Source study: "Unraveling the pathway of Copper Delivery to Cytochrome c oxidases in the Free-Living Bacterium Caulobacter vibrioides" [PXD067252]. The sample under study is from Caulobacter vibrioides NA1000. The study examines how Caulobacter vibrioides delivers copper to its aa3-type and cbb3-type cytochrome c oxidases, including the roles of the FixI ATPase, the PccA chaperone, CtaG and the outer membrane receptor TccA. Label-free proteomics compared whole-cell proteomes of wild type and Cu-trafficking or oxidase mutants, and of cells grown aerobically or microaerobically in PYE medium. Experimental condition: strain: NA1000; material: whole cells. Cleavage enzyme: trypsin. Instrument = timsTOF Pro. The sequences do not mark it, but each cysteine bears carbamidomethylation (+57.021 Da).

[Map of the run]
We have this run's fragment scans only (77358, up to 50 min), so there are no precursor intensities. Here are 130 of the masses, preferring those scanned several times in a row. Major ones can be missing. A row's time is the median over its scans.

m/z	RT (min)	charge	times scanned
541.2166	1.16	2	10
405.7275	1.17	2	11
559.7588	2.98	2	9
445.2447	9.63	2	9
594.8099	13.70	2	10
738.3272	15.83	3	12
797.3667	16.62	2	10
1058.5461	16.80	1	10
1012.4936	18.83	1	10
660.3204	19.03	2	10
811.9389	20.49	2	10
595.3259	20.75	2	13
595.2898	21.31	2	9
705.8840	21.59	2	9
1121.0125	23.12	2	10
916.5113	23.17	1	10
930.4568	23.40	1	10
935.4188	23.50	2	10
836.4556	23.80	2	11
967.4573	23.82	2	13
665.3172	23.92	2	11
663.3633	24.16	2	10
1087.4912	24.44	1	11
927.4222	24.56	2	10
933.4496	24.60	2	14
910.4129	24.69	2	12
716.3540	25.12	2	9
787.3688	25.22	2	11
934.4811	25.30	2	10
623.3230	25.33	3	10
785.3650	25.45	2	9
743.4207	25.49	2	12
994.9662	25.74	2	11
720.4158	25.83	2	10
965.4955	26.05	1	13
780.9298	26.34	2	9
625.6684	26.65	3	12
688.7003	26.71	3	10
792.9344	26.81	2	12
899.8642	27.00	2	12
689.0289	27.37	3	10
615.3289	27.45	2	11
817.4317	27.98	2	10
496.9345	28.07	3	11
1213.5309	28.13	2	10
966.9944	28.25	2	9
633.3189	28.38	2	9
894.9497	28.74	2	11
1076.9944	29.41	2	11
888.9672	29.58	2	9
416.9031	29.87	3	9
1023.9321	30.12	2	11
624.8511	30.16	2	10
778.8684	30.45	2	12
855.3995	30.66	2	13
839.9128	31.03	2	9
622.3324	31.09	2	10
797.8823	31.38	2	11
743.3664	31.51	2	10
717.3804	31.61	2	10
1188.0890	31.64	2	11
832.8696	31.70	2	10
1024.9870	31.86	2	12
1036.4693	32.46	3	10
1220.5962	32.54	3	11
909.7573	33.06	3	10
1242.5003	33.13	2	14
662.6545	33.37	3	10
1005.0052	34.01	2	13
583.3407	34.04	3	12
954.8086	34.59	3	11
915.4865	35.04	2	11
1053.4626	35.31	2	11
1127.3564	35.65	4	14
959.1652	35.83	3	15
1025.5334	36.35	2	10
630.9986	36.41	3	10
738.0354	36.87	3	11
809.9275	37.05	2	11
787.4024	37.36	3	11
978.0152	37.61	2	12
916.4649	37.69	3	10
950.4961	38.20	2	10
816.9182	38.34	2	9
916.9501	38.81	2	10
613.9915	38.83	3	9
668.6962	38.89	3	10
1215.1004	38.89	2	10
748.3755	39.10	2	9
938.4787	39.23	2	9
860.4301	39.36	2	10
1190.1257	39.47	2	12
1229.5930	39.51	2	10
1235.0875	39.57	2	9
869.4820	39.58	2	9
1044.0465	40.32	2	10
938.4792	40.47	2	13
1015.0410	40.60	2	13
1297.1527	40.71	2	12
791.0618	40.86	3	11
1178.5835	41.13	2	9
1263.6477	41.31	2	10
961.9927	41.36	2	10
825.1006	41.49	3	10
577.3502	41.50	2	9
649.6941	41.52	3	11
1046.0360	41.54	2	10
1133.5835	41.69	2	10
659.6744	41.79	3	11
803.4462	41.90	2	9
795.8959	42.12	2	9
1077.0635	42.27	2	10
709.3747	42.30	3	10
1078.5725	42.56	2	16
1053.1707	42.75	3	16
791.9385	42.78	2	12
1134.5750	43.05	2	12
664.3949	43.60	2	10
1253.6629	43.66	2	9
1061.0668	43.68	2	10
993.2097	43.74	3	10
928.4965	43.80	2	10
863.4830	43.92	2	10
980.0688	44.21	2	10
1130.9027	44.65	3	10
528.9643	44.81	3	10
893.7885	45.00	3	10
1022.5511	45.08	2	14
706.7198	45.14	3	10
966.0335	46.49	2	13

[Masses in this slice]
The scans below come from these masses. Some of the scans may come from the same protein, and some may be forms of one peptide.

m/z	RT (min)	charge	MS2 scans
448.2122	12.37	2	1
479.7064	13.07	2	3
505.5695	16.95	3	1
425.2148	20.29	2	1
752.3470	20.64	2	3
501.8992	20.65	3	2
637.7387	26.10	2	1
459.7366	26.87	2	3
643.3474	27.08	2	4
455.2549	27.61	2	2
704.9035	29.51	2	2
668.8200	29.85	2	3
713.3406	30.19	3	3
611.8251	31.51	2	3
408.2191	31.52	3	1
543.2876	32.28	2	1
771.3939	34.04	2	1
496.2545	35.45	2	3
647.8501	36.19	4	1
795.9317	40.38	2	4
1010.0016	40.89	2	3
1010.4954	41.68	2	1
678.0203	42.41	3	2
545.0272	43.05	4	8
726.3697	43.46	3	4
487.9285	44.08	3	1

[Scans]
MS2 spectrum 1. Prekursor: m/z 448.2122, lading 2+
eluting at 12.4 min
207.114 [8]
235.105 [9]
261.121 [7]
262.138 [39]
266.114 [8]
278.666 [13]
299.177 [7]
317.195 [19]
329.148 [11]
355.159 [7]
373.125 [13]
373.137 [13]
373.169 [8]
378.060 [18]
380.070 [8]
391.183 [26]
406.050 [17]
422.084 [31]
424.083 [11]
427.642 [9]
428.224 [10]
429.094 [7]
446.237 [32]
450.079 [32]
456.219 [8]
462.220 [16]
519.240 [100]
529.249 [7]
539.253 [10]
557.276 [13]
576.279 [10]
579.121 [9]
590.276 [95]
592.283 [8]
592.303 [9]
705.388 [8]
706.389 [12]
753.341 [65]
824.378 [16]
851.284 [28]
Leading candidate: AAYAGAEDK
Conf.: high, 99%
Protein: Ribonucleoside-diphosphate reductase (CCNA_03607, A0A0H3CC10)
Fragment ions: 519.240 = y(5) | 590.276 = y(6) | 753.341 = y(7) | 262.138 = y(2) | 391.183 = y(3) | 824.378 = y(8) | 462.220 = y(4) | 373.137 = internal GAED | 329.148 = internal AGAE | 235.105 = internal AY | 373.169 = y(3)-H2O | 207.114 = internal AY-CO

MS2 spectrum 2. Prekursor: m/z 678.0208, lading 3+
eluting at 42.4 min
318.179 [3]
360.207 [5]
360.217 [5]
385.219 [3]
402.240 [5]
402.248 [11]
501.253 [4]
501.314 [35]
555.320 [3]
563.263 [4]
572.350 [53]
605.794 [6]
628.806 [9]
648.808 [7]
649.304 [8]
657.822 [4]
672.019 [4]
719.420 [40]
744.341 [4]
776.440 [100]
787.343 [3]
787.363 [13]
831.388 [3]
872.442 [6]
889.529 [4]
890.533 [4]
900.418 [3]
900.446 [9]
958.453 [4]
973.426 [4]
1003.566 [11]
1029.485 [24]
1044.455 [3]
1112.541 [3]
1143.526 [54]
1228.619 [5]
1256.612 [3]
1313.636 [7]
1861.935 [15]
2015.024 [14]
Leading candidate: AVDERDTLENLGFAVLNR
Conf.: high, 99%
Protein: Peptidase, M16 family (CCNA_02721, A0A0H3CCX1)
Fragment ions: 776.440 = y(7) | 1143.526 = b(10) | 572.350 = y(5) | 719.420 = y(6) | 501.314 = y(4) | 1029.485 = b(9) | 1861.935 = y(16) | 787.363 = b(7) | 402.248 = y(3) | 1003.566 = y(9) | 900.446 = b(8) | 628.806 = b(11)++ | 649.304 = b(12)-NH3++ isotope | 648.808 = b(12)-NH3++ | 1313.636 = b(12) | 872.442 = b(16)++ | 1228.619 = a(11) | 360.217 = y(6)++ | 890.533 = y(8) isotope | 563.263 = b(10)-H2O++ | 672.019 = parent-H2O+++ | 889.529 = y(8) | 1256.612 = b(11) | 555.320 = y(5)-NH3 | 318.179 = internal LGF | 385.219 = y(3)-NH3

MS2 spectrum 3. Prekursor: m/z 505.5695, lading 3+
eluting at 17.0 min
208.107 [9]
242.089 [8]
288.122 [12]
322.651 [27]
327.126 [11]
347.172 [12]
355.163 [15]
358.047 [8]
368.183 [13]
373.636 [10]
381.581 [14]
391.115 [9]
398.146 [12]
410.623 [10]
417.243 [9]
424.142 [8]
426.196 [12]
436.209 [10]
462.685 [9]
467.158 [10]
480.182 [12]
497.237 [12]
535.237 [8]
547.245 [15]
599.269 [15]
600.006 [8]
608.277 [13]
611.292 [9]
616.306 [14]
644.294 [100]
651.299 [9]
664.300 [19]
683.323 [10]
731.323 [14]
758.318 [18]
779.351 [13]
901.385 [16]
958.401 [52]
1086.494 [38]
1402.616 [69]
Leading candidate: LGEEKGPCPDAADR
Conf.: fairly high, 90%
Protein: Ribonucleoside-diphosphate reductase (CCNA_03607, A0A0H3CC10)
Fragment ions: 644.294 = y(6) | 958.401 = y(9) | 1086.494 = y(10) | 322.651 = y(6)++ | 901.385 = y(8) | 355.163 = internal PDAA | 547.245 = y(5) | 599.269 = y(11)-H2O++ | 608.277 = y(11)++ | 436.209 = b(8)++ | 535.237 = y(10)-NH3++

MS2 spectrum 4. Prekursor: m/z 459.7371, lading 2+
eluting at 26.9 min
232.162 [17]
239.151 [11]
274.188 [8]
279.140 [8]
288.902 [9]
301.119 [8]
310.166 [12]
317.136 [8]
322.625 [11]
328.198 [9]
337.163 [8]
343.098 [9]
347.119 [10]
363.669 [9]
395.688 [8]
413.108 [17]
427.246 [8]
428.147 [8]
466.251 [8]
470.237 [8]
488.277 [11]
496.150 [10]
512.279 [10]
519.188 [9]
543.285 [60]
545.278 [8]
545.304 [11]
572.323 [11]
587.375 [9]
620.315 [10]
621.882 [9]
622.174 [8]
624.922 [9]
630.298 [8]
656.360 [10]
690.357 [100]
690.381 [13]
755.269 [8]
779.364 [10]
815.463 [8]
Leading candidate: no confident match

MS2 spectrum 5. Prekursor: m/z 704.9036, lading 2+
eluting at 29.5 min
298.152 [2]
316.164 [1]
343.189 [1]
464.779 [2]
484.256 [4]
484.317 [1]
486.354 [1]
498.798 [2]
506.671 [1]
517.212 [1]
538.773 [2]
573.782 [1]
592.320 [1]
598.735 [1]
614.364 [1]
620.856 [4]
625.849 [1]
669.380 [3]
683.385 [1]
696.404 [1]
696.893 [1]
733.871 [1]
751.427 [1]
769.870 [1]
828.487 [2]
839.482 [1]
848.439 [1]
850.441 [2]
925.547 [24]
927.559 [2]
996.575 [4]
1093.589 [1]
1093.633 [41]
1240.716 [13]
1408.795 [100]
Leading candidate: APFPAPSKEPVIR
Conf.: high, 99%
Protein: Peptidase, M16 family (CCNA_02721, A0A0H3CCX1)
Fragment ions: 1408.795 = parent | 1093.633 = y(10) | 925.547 = y(8) | 1240.716 = y(11) | 620.856 = y(11)++ | 996.575 = y(9) | 484.256 = b(5) | 669.380 = y(12)++ | 828.487 = y(7) | 298.152 = b(3)-H2O | 498.798 = y(9)++ | 484.317 = y(4) | 316.164 = b(3)

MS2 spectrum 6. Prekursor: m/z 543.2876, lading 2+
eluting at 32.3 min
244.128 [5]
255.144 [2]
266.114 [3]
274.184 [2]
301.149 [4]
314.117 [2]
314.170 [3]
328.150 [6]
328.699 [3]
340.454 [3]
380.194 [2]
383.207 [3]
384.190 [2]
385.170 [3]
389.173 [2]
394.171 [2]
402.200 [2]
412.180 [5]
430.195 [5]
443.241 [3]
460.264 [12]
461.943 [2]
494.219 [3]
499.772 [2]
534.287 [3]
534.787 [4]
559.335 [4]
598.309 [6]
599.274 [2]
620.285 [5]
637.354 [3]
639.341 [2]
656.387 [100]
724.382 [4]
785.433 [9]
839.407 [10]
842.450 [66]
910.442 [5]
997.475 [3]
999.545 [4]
Leading candidate: SGVGEPVWVR
Conf.: high, 99%
Protein: Death on curing toxin protein doc (doc, A0A0H3CDD2)
Fragment ions: 656.387 = y(5) | 842.450 = y(7) | 460.264 = y(3) | 785.433 = y(6) | 430.195 = b(5) | 412.180 = b(5)-H2O | 244.128 = b(3) | 534.787 = parent-NH3++ | 301.149 = b(4) | 559.335 = y(4) | 328.699 = y(5)++ | 534.287 = parent-H2O++ | 443.241 = y(3)-NH3 | 383.207 = internal PVW | 499.772 = y(9)++ | 402.200 = a(5) | 274.184 = y(2)

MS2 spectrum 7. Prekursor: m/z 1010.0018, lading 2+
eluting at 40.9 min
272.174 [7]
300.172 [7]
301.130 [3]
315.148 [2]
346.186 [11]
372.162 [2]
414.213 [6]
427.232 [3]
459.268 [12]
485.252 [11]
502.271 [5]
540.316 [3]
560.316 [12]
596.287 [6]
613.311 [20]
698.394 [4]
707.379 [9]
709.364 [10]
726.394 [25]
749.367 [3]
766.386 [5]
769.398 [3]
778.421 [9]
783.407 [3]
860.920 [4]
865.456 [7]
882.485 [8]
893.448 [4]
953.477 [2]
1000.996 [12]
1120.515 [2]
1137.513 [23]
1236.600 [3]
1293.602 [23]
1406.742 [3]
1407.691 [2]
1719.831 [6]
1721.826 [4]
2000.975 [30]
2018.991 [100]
Leading candidate: IWNAQLGVEDDAFTLNGR
Conf.: high, 99%
Protein: Peptidase, M16 family (CCNA_02721, A0A0H3CCX1)
Fragment ions: 2018.991 = parent | 726.394 = b(6) | 1293.602 = y(12) | 1137.513 = y(10) | 613.311 = b(5) | 560.316 = y(5) | 459.268 = y(4) | 1000.996 = parent-H2O++ | 346.186 = y(3) | 485.252 = b(4) | 709.364 = b(6)-NH3 | 778.421 = y(7) | 707.379 = y(6) | 882.485 = b(8) | 272.174 = a(2) | 300.172 = b(2) | 865.456 = b(8)-NH3 | 414.213 = b(3) | 596.287 = b(5)-NH3 | 1719.831 = y(16) | 766.386 = b(7)-NH3 | 893.448 = y(8) | 783.407 = b(7) | 301.130 = internal WN | 427.232 = internal NAQL | 1236.600 = y(11)

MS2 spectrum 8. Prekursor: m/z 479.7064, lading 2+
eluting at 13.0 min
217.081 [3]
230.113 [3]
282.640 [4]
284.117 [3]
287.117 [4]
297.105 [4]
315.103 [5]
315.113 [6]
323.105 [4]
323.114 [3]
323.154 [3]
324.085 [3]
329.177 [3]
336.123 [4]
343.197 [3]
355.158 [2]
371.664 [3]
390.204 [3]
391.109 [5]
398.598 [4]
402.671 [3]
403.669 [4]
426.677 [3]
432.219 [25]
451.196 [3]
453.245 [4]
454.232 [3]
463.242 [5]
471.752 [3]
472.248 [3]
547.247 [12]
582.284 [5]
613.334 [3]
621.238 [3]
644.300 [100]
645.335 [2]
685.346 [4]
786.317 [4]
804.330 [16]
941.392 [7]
Leading candidate: GPCPDAADR
Conf.: high, 99%
Protein: Ribonucleoside-diphosphate reductase (CCNA_03607, A0A0H3CC10)
Fragment ions: 644.300 = y(6) | 432.219 = y(4) | 804.330 = y(7) | 547.247 = y(5) | 315.113 = b(3) | 297.105 = b(3)-H2O | 287.117 = a(3) | 786.317 = y(7)-H2O | 451.196 = y(8)++ | 402.671 = y(7)++

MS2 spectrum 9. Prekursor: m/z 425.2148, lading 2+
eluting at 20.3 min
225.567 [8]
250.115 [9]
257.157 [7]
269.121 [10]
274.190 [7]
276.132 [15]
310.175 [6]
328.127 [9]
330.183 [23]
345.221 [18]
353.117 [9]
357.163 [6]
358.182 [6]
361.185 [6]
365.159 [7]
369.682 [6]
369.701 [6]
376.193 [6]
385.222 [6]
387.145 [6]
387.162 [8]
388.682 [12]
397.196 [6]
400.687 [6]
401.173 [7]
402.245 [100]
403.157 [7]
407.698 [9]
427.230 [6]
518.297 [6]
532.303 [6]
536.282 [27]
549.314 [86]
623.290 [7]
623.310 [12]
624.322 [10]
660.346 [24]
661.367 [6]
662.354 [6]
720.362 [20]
Leading candidate: GDQFGAVR
Conf.: high, 99%
Protein: Peptidase, M16 family (CCNA_02721, A0A0H3CCX1)
Fragment ions: 402.245 = y(4) | 549.314 = y(5) | 660.346 = y(6)-NH3 | 345.221 = y(3) | 276.132 = internal QF | 257.157 = y(2)-NH3 | 274.190 = y(2) | 385.222 = y(4)-NH3

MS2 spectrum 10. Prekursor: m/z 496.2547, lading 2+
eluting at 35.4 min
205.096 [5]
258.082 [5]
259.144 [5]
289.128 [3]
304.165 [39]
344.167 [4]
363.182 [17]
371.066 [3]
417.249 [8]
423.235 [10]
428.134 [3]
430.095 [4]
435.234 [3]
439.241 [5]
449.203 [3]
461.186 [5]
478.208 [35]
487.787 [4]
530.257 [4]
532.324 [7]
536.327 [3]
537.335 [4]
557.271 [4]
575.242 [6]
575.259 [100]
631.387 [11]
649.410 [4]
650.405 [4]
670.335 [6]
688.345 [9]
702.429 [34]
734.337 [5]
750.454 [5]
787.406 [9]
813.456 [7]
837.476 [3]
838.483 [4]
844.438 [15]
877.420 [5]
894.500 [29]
Leading candidate: FGVLPN[Deamidated]GMR
Conf.: high, 99%
Protein: Peptidase, M16 family (CCNA_02721, A0A0H3CCX1)
Fragment ions: 575.259 = y(5) | 304.165 = b(3) | 478.208 = y(4) | 363.182 = y(3) | 844.438 = y(8) | 688.345 = y(6) | 787.406 = y(7) | 417.249 = b(4) | 205.096 = b(2) | 461.186 = y(4)-NH3 | 289.128 = y(2)-NH3

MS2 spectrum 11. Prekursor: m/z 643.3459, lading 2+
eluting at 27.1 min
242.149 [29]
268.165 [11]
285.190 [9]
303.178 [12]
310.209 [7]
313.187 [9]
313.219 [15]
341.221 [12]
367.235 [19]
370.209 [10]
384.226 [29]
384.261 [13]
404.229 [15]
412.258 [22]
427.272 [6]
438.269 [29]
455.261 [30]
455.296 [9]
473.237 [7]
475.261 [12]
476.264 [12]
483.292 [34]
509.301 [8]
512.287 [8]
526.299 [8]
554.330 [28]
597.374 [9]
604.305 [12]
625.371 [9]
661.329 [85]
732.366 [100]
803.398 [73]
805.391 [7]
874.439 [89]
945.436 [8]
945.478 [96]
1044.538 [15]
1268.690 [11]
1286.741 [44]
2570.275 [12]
Leading candidate: AGLVAAAAGEATQR
Conf.: high, 99%
Protein: Peptidase, M16 family (CCNA_02721, A0A0H3CCX1)
Fragment ions: 732.366 = y(7) | 945.478 = y(10) | 874.439 = y(9) | 661.329 = y(6) | 803.398 = y(8) | 483.292 = b(6) | 242.149 = b(3) | 554.330 = b(7) | 412.258 = b(5) | 404.229 = y(3) | 1044.538 = y(11) | 384.261 = a(5) | 303.178 = y(2) | 475.261 = y(4) | 341.221 = b(4) | 604.305 = y(5) | 625.371 = b(8) | 455.296 = a(6) | 313.187 = internal VAAA | 597.374 = a(8) | 473.237 = y(10)++

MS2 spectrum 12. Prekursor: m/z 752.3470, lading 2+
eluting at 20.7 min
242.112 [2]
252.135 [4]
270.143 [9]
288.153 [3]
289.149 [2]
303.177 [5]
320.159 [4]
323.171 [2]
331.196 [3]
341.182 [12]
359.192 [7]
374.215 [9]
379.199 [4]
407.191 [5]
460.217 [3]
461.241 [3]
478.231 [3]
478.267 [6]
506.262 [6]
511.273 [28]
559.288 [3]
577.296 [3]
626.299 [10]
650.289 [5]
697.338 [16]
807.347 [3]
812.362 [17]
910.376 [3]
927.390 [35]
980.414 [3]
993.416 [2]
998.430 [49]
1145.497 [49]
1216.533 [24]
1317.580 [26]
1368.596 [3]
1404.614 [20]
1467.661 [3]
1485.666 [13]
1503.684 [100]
Leading candidate: VSTAFADDADHAQR
Conf.: high, 99%
Protein: Ribonucleoside-diphosphate reductase (CCNA_03607, A0A0H3CC10)
Fragment ions: 1503.684 = parent | 1145.497 = y(10) | 998.430 = y(9) | 927.390 = y(8) | 511.273 = y(4) | 1317.580 = y(12) | 1216.533 = y(11) | 1404.614 = y(13) | 812.362 = y(7) | 697.338 = y(6) | 341.182 = b(4)-H2O | 626.299 = y(5) | 270.143 = b(3)-H2O | 374.215 = y(3) | 359.192 = b(4) | 506.262 = b(5) | 478.267 = a(5) | 650.289 = y(12)-H2O++ | 303.177 = y(2) | 407.191 = internal STAF | 320.159 = internal TAF | 807.347 = b(8) | 559.288 = b(6)-H2O | 980.414 = y(9)-H2O | 331.196 = a(4) | 577.296 = b(6) | 288.153 = b(3) | 993.416 = b(10)

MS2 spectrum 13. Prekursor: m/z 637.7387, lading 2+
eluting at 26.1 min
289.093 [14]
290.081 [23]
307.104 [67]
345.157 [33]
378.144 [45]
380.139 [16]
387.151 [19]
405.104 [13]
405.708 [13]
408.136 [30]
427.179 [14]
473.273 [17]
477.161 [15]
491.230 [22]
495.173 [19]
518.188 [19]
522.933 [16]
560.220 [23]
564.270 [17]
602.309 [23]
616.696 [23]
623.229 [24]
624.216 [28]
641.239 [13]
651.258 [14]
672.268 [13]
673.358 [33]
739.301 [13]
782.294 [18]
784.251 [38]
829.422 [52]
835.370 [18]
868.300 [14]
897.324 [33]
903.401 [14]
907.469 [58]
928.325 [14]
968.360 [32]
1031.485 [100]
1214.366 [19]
Leading candidate: TDYDECLACQ
Conf.: high, 99%
Protein: Ribonucleoside-diphosphate reductase (CCNA_03607, A0A0H3CC10)
Fragment ions: 307.104 = y(2) | 378.144 = y(3) | 784.251 = b(6) | 897.324 = b(7) | 345.157 = internal CLA | 968.360 = b(8) | 624.216 = b(5) | 290.081 = y(2)-NH3 | 491.230 = y(4) | 495.173 = b(4) | 518.188 = internal DECL | 380.139 = b(3) | 477.161 = b(4)-H2O | 651.258 = y(5)

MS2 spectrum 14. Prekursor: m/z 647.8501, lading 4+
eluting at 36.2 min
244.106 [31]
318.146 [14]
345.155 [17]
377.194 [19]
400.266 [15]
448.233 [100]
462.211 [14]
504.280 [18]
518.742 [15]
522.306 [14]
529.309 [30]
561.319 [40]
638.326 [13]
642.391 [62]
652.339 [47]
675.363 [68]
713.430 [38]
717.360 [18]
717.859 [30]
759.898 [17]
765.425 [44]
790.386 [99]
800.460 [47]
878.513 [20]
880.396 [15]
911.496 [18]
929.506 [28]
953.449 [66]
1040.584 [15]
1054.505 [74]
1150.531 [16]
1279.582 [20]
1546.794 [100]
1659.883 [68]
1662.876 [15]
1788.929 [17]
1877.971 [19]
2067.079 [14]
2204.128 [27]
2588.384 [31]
Leading candidate: SLALHGGPSGVRDEGLLESALERPK
Conf.: fairly high, 90%
Protein: Death on curing toxin protein doc (doc, A0A0H3CDD2)
Fragment ions: 1546.794 = b(16) | 1659.883 = b(17) | 642.391 = y(5) | 800.460 = y(7) | 561.319 = b(6)-H2O | 713.430 = y(6) | 2588.384 = parent | 717.859 = b(15)++ isotope | 529.309 = y(4) | 929.506 = y(8) | 2204.128 = y(21) | 911.496 = y(8)-H2O | 717.360 = b(15)++ | 1788.929 = b(18) | 400.266 = y(3) | 2067.079 = y(20) | 522.306 = b(5)

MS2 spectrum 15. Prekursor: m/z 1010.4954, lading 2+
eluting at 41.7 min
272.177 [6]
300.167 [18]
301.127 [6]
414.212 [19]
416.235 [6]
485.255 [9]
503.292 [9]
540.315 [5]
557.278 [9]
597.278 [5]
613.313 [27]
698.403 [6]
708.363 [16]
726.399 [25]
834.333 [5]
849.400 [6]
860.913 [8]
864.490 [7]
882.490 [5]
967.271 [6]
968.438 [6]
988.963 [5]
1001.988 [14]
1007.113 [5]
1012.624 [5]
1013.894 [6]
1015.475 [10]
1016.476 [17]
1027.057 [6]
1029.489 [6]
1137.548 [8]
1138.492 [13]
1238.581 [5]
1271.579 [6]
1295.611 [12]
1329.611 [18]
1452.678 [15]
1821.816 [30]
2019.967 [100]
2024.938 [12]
Against scan 7, the neutral mass is about 0.99 Da heavier. Shared peaks include that scan's b(2), b(3), b(4), b(5), b(6) and b(8). Shifted by that mass: scan 7's y(6) to 708.363, y(10) to 1138.492.
Leading candidate: IWNAQLGVEDDAFTLN[Deamidated]GR
Conf.: low, 55%
Protein: Peptidase, M16 family (CCNA_02721, A0A0H3CCX1), if the peptide is right
Fragment ions: 613.313 = b(5) | 726.399 = b(6) | 414.212 = b(3) | 300.167 = b(2) | 708.363 = y(6) | 1001.988 = parent-NH3++ | 1138.492 = y(10) | 1295.611 = b(12)-NH3 | 485.255 = b(4) | 860.913 = y(16)++ | 272.177 = a(2) | 698.403 = a(6) | 882.490 = b(8)

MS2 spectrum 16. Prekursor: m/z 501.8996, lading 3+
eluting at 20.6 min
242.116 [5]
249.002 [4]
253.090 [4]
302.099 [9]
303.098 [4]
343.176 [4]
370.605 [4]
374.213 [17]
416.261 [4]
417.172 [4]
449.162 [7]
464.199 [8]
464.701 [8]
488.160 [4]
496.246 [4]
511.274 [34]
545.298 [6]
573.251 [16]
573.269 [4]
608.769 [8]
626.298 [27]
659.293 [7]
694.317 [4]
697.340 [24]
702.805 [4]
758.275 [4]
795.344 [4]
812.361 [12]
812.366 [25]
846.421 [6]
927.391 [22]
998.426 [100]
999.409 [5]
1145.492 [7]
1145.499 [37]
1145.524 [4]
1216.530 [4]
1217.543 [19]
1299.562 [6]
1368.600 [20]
The same neutral mass as scan 12, in a different charge state and at about the same time. Shared peaks include scan 12's y(4), y(5), y(6), y(7), y(8), y(9), y(10) and y(11).
Leading candidate: VSTAFADDADHAQR
Conf.: high, 99%
Protein: Ribonucleoside-diphosphate reductase (CCNA_03607, A0A0H3CC10)
Fragment ions: 998.426 = y(9) | 1145.499 = y(10) | 511.274 = y(4) | 626.298 = y(5) | 812.366 = y(7) | 697.340 = y(6) | 927.391 = y(8) | 374.213 = y(3) | 573.251 = y(10)++ | 302.099 = internal ADD | 464.701 = y(8)++ isotope | 464.199 = y(8)++ | 608.769 = y(11)++ | 659.293 = y(12)++ | 449.162 = internal FADD | 1299.562 = y(12)-H2O | 1216.530 = y(11) | 253.090 = internal DH | 702.805 = y(13)++ | 795.344 = y(7)-NH3

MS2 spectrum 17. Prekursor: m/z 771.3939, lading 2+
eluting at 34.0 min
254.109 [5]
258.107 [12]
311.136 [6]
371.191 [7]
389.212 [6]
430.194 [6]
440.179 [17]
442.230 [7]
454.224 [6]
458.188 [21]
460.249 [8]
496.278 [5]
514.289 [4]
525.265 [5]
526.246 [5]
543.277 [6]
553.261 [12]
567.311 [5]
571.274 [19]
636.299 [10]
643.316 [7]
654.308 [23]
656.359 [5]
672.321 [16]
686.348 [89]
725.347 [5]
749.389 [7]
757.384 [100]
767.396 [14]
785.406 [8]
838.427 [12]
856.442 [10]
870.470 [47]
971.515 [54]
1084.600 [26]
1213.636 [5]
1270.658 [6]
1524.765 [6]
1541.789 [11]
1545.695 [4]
Leading candidate: EAAGELTIAPEAVDR
Conf.: high, 99%
Protein: Peptidase, M16 family (CCNA_02721, A0A0H3CCX1)
Fragment ions: 757.384 = y(7) | 686.348 = y(6) | 971.515 = y(9) | 870.470 = y(8) | 1084.600 = y(10) | 654.308 = b(7)-H2O | 458.188 = b(5) | 571.274 = b(6) | 440.179 = b(5)-H2O | 672.321 = b(7) | 767.396 = b(8)-H2O | 553.261 = b(6)-H2O | 838.427 = b(9)-H2O | 258.107 = internal AGE | 1541.789 = parent | 856.442 = b(9) | 785.406 = b(8) | 460.249 = y(4) | 371.191 = internal AGEL | 430.194 = a(5) | 543.277 = a(6) | 389.212 = y(3) | 311.136 = b(4)-H2O | 1270.658 = y(12) | 1213.636 = y(11)

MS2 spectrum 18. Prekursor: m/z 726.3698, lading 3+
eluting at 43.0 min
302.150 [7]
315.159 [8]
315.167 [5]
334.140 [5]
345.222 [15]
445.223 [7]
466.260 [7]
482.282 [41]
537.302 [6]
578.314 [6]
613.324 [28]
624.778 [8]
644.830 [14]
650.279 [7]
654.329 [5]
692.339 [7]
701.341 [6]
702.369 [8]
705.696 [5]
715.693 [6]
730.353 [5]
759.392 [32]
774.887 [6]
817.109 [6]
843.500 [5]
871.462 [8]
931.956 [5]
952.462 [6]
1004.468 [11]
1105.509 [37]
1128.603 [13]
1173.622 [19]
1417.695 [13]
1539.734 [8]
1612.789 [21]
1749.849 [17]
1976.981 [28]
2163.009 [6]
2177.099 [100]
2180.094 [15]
Leading candidate: SLNLHHGLSITDEFMHAVR
Conf.: high, 99%
Protein: Ribonucleoside-diphosphate reductase (CCNA_03607, A0A0H3CC10)
Fragment ions: 2177.099 = parent | 482.282 = y(4) | 1105.509 = y(9) | 759.392 = b(7) | 1976.981 = y(17) | 613.324 = y(5) | 1612.789 = y(14) | 1173.622 = b(11) | 1749.849 = y(15) | 345.222 = y(3) | 644.830 = b(12)++ | 1417.695 = b(13) | 1004.468 = y(8) | 702.369 = b(6) | 445.223 = y(7)++ | 701.341 = y(12)-NH3++ | 952.462 = b(17)++ | 578.314 = b(11)-H2O++ | 315.167 = b(3) | 931.956 = y(16)++

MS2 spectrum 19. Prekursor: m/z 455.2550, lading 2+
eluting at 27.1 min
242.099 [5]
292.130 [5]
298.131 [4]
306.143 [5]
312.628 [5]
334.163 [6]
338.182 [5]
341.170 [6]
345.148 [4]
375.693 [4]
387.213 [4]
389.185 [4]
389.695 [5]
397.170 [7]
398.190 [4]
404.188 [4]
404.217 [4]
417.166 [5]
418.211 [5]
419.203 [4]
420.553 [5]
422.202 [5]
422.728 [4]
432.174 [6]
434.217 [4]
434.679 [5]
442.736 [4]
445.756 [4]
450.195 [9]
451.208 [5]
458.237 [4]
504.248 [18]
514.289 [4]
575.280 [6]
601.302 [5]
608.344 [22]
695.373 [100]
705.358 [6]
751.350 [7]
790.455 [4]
Leading candidate: TLSGSFAVK
Conf.: fairly high, 90%
Protein: Ribonucleoside-diphosphate reductase (CCNA_03607, A0A0H3CC10)
Fragment ions: 695.373 = y(7) | 608.344 = y(6) | 575.280 = b(6)-H2O | 292.130 = internal GSF | 306.143 = internal SFA | 790.455 = y(8)-H2O

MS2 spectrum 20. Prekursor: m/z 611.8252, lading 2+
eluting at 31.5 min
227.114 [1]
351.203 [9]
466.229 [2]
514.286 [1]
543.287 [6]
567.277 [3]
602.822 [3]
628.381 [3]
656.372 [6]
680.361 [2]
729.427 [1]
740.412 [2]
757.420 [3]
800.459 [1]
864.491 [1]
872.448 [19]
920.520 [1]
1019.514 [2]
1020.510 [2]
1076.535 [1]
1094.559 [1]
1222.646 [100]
Leading candidate: SRDALLTDFGK
Conf.: high, 99%
Protein: Ribonucleoside-diphosphate reductase (CCNA_03607, A0A0H3CC10)
Fragment ions: 1222.646 = parent | 872.448 = b(8) | 351.203 = y(3) | 656.372 = b(6) | 543.287 = b(5) | 567.277 = y(5) | 602.822 = parent-H2O++ | 757.420 = b(7) | 628.381 = a(6) | 680.361 = y(6) | 466.229 = y(4) | 1020.510 = b(9) isotope | 1019.514 = b(9) | 1076.535 = b(10) | 729.427 = a(7) | 227.114 = b(2)-NH3

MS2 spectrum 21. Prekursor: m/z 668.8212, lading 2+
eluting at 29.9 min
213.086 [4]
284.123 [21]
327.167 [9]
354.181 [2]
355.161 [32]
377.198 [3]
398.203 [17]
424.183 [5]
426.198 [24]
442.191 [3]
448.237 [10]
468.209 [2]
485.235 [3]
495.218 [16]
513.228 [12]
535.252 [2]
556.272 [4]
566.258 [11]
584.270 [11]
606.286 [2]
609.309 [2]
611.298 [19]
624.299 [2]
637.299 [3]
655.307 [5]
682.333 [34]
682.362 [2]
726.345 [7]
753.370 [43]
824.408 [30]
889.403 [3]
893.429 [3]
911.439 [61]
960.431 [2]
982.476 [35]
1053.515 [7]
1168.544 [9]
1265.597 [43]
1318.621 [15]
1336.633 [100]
Leading candidate: APDAASAAAYAAMR
Conf.: high, 99%
Protein: Ribonucleoside-diphosphate reductase (CCNA_03607, A0A0H3CC10)
Fragment ions: 1336.633 = parent | 911.439 = y(9) | 753.370 = y(7) | 1265.597 = y(13) | 982.476 = y(10) | 682.333 = y(6) | 355.161 = b(4) | 824.408 = y(8) | 426.198 = b(5) | 284.123 = b(3) | 611.298 = y(5) | 398.203 = a(5) | 495.218 = b(6)-H2O | 513.228 = b(6) | 566.258 = b(7)-H2O | 584.270 = b(7) | 448.237 = y(4) | 1168.544 = y(12) | 327.167 = a(4) | 1053.515 = y(11) | 726.345 = b(9) | 655.307 = b(8) | 556.272 = a(7) | 213.086 = internal PD | 377.198 = y(3) | 889.403 = b(10) | 485.235 = a(6) | 442.191 = internal PDAAS | 893.429 = y(9)-H2O | 637.299 = b(8)-H2O | 624.299 = y(13)-H2O++ | 960.431 = b(11)

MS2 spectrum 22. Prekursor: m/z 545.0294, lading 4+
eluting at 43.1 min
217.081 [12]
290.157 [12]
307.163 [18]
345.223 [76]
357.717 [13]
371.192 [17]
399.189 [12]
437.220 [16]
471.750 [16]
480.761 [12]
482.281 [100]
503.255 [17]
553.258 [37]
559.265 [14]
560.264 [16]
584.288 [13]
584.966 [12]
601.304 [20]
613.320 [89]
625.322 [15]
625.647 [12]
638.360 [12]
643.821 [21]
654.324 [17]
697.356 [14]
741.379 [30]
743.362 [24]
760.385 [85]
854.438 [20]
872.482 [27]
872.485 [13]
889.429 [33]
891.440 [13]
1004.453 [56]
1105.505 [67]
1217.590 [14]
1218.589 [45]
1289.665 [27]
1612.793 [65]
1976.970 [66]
The same neutral mass as scan 18, at another charge and at about the same time. Recurring here: scan 18's y(3), y(4), y(5), y(8), y(9), y(14) and y(17).
Leading candidate: SLNLHHGLSITDEFMHAVR
Conf.: high, 99%
Protein: Ribonucleoside-diphosphate reductase (CCNA_03607, A0A0H3CC10)
Fragment ions: 482.281 = y(4) | 613.320 = y(5) | 760.385 = y(6) | 345.223 = y(3) | 1105.505 = y(9) | 1976.970 = y(17) | 1612.793 = y(14) | 1004.453 = y(8) | 1218.589 = y(10) | 553.258 = y(9)++ | 889.429 = y(7) | 741.379 = b(7)-H2O | 743.362 = y(6)-NH3 | 307.163 = y(5)++ | 371.192 = b(7)-H2O++ | 697.356 = y(18)+++ | 217.081 = internal TD

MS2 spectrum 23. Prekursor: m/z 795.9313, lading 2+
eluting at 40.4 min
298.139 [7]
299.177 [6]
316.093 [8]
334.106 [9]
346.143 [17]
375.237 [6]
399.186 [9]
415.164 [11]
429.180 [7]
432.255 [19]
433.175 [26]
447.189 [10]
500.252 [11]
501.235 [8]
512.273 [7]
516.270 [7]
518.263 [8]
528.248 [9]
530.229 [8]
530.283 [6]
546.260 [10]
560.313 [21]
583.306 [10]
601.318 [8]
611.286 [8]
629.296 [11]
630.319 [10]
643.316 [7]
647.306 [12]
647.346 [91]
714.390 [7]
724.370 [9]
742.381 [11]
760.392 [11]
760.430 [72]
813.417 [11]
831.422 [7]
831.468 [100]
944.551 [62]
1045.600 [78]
Leading candidate: VMDSLTLAISQGSLR
Conf.: high, 99%
Protein: Ribonucleoside-diphosphate reductase (CCNA_03607, A0A0H3CC10)
Fragment ions: 831.468 = y(8) | 647.346 = y(6) | 1045.600 = y(10) | 760.430 = y(7) | 944.551 = y(9) | 433.175 = b(4) | 560.313 = y(5) | 432.255 = y(4) | 346.143 = b(3) | 647.306 = b(6) | 742.381 = b(7)-H2O | 629.296 = b(6)-H2O | 813.417 = b(8)-H2O | 415.164 = b(4)-H2O | 760.392 = b(7) | 546.260 = b(5) | 447.189 = internal MDSL | 630.319 = y(6)-NH3 | 334.106 = internal MDS | 528.248 = b(5)-H2O | 518.263 = a(5) | 831.422 = b(8) | 375.237 = y(3)

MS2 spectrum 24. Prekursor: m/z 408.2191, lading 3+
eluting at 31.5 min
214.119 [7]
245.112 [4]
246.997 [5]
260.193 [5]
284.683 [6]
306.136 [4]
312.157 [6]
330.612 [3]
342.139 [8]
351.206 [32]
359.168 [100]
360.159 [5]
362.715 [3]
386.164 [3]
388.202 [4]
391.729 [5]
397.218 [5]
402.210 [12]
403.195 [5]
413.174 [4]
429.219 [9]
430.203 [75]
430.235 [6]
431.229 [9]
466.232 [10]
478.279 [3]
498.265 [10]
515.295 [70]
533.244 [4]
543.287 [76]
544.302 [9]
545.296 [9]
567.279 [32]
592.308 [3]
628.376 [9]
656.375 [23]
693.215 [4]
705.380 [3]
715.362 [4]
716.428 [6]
Same neutral mass as scan 20, in a different charge state and at about the same time. The peaks in common include that scan's b(5), b(6), y(3), y(4) and y(5).
Leading candidate: SRDALLTDFGK
Conf.: high, 99%
Protein: Ribonucleoside-diphosphate reductase (CCNA_03607, A0A0H3CC10)
Fragment ions: 359.168 = b(3) | 543.287 = b(5) | 430.203 = b(4) | 515.295 = a(5) | 351.206 = y(3) | 567.279 = y(5) | 656.375 = b(6) | 402.210 = parent-H2O+++ | 466.232 = y(4) | 628.376 = a(6) | 342.139 = b(3)-NH3 | 413.174 = b(4)-NH3

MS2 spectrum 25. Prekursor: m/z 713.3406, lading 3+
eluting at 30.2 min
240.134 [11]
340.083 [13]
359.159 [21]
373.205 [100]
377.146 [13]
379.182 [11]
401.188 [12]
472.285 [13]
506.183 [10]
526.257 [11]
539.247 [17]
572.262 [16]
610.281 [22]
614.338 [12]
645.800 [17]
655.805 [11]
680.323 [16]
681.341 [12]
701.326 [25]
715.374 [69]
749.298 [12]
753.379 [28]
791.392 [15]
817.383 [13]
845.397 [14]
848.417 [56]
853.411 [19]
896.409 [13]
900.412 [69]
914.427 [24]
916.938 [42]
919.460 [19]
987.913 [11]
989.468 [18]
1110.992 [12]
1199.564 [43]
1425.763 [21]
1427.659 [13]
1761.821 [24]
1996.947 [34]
Leading candidate: AAYAGAEDKAEAAAGGFDVPEK
Conf.: fairly high, 90%
Protein: Ribonucleoside-diphosphate reductase (CCNA_03607, A0A0H3CC10)
Fragment ions: 373.205 = y(3) | 848.417 = y(8) | 916.938 = y(19)++ | 1761.821 = y(18) | 610.281 = b(13)++ | 919.460 = y(9) | 989.468 = y(20)-H2O++ | 645.800 = b(14)++ | 539.247 = b(11)++ | 791.392 = y(7) | 377.146 = internal GGFD | 472.285 = y(4) | 817.383 = y(16)++ | 749.298 = b(8)

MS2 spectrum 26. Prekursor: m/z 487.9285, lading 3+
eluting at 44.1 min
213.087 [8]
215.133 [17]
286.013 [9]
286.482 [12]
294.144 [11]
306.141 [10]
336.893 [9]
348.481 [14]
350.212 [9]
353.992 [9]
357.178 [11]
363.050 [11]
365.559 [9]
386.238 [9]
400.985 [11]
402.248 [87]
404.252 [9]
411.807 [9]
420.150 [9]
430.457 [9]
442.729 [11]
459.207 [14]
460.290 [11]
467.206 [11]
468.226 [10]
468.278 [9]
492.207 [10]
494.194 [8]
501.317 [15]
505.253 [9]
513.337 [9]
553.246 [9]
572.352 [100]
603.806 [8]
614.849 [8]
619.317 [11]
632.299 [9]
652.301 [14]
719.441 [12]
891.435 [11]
Compared with scan 2, the neutral mass is about 570.28 Da lighter. Recurring here: scan 2's y(3), y(4) and y(5). Moved by the same mass: that scan's b(9) to 459.207 (b(4) here).
Leading candidate: DTLENLGFAVLNR
Conf.: fairly high, 90%
Protein: Peptidase, M16 family (CCNA_02721, A0A0H3CCX1)
Fragment ions: 572.352 = y(5) | 402.248 = y(3) | 501.317 = y(4) | 459.207 = b(4) | 357.178 = internal LEN | 614.849 = y(11)-NH3++

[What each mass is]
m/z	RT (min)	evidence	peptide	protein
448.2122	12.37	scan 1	AAYAGAEDK	Ribonucleoside-diphosphate reductase (A0A0H3CC10)
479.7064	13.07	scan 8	GPCPDAADR	Ribonucleoside-diphosphate reductase (A0A0H3CC10)
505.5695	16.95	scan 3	LGEEKGPCPDAADR	Ribonucleoside-diphosphate reductase (A0A0H3CC10)
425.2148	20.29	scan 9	GDQFGAVR	Peptidase, M16 family (A0A0H3CCX1)
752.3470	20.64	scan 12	VSTAFADDADHAQR	Ribonucleoside-diphosphate reductase (A0A0H3CC10)
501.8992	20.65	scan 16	VSTAFADDADHAQR	Ribonucleoside-diphosphate reductase (A0A0H3CC10)
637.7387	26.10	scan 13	TDYDECLACQ	Ribonucleoside-diphosphate reductase (A0A0H3CC10)
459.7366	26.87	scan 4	no label	-
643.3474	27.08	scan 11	AGLVAAAAGEATQR	Peptidase, M16 family (A0A0H3CCX1)
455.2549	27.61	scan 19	TLSGSFAVK	Ribonucleoside-diphosphate reductase (A0A0H3CC10)
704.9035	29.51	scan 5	APFPAPSKEPVIR	Peptidase, M16 family (A0A0H3CCX1)
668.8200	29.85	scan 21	APDAASAAAYAAMR	Ribonucleoside-diphosphate reductase (A0A0H3CC10)
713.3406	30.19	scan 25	AAYAGAEDKAEAAAGGFDVPEK	Ribonucleoside-diphosphate reductase (A0A0H3CC10)
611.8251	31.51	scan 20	SRDALLTDFGK	Ribonucleoside-diphosphate reductase (A0A0H3CC10)
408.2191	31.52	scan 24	SRDALLTDFGK	Ribonucleoside-diphosphate reductase (A0A0H3CC10)
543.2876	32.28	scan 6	SGVGEPVWVR	doc
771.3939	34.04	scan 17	EAAGELTIAPEAVDR	Peptidase, M16 family (A0A0H3CCX1)
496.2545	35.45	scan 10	FGVLPN[Deamidated]GMR	Peptidase, M16 family (A0A0H3CCX1)
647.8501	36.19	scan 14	SLALHGGPSGVRDEGLLESALERPK	doc
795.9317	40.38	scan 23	VMDSLTLAISQGSLR	Ribonucleoside-diphosphate reductase (A0A0H3CC10)
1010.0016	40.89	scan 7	IWNAQLGVEDDAFTLNGR	Peptidase, M16 family (A0A0H3CCX1)
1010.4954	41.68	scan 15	IWNAQLGVEDDAFTLN[Deamidated]GR (uncertain)	Peptidase, M16 family (A0A0H3CCX1), if the peptide is right
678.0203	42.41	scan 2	AVDERDTLENLGFAVLNR	Peptidase, M16 family (A0A0H3CCX1)
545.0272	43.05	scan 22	SLNLHHGLSITDEFMHAVR	Ribonucleoside-diphosphate reductase (A0A0H3CC10)
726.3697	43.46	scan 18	SLNLHHGLSITDEFMHAVR	Ribonucleoside-diphosphate reductase (A0A0H3CC10)
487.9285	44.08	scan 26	DTLENLGFAVLNR	Peptidase, M16 family (A0A0H3CCX1)

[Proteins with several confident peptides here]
- Scans 1, 3, 8, 12, 13, 16, 18, 19, 20, 21, 22, 23, 24 and 25: 11 peptides of Ribonucleoside-diphosphate reductase (CCNA_03607, A0A0H3CC10). These scans cover residues 41-51, 72-85, 173-187, 219-237, 362-375, 424-437, 478-486 and 596-627 of its 627 residues.
- Scans 2, 5, 7, 9, 10, 11, 17 and 26: 8 peptides of Peptidase, M16 family (CCNA_02721, A0A0H3CCX1). These scans cover residues 77-85, 185-199, 339-356, 377-384, 430-443, 629-646 and 778-790 of its 976 residues. Scan 15 may belong here too.
- Scans 6 and 14: 2 peptides of Death on curing toxin protein doc (doc, A0A0H3CDD2). These scans cover residues 2-11 and 22-46 of its 130 residues.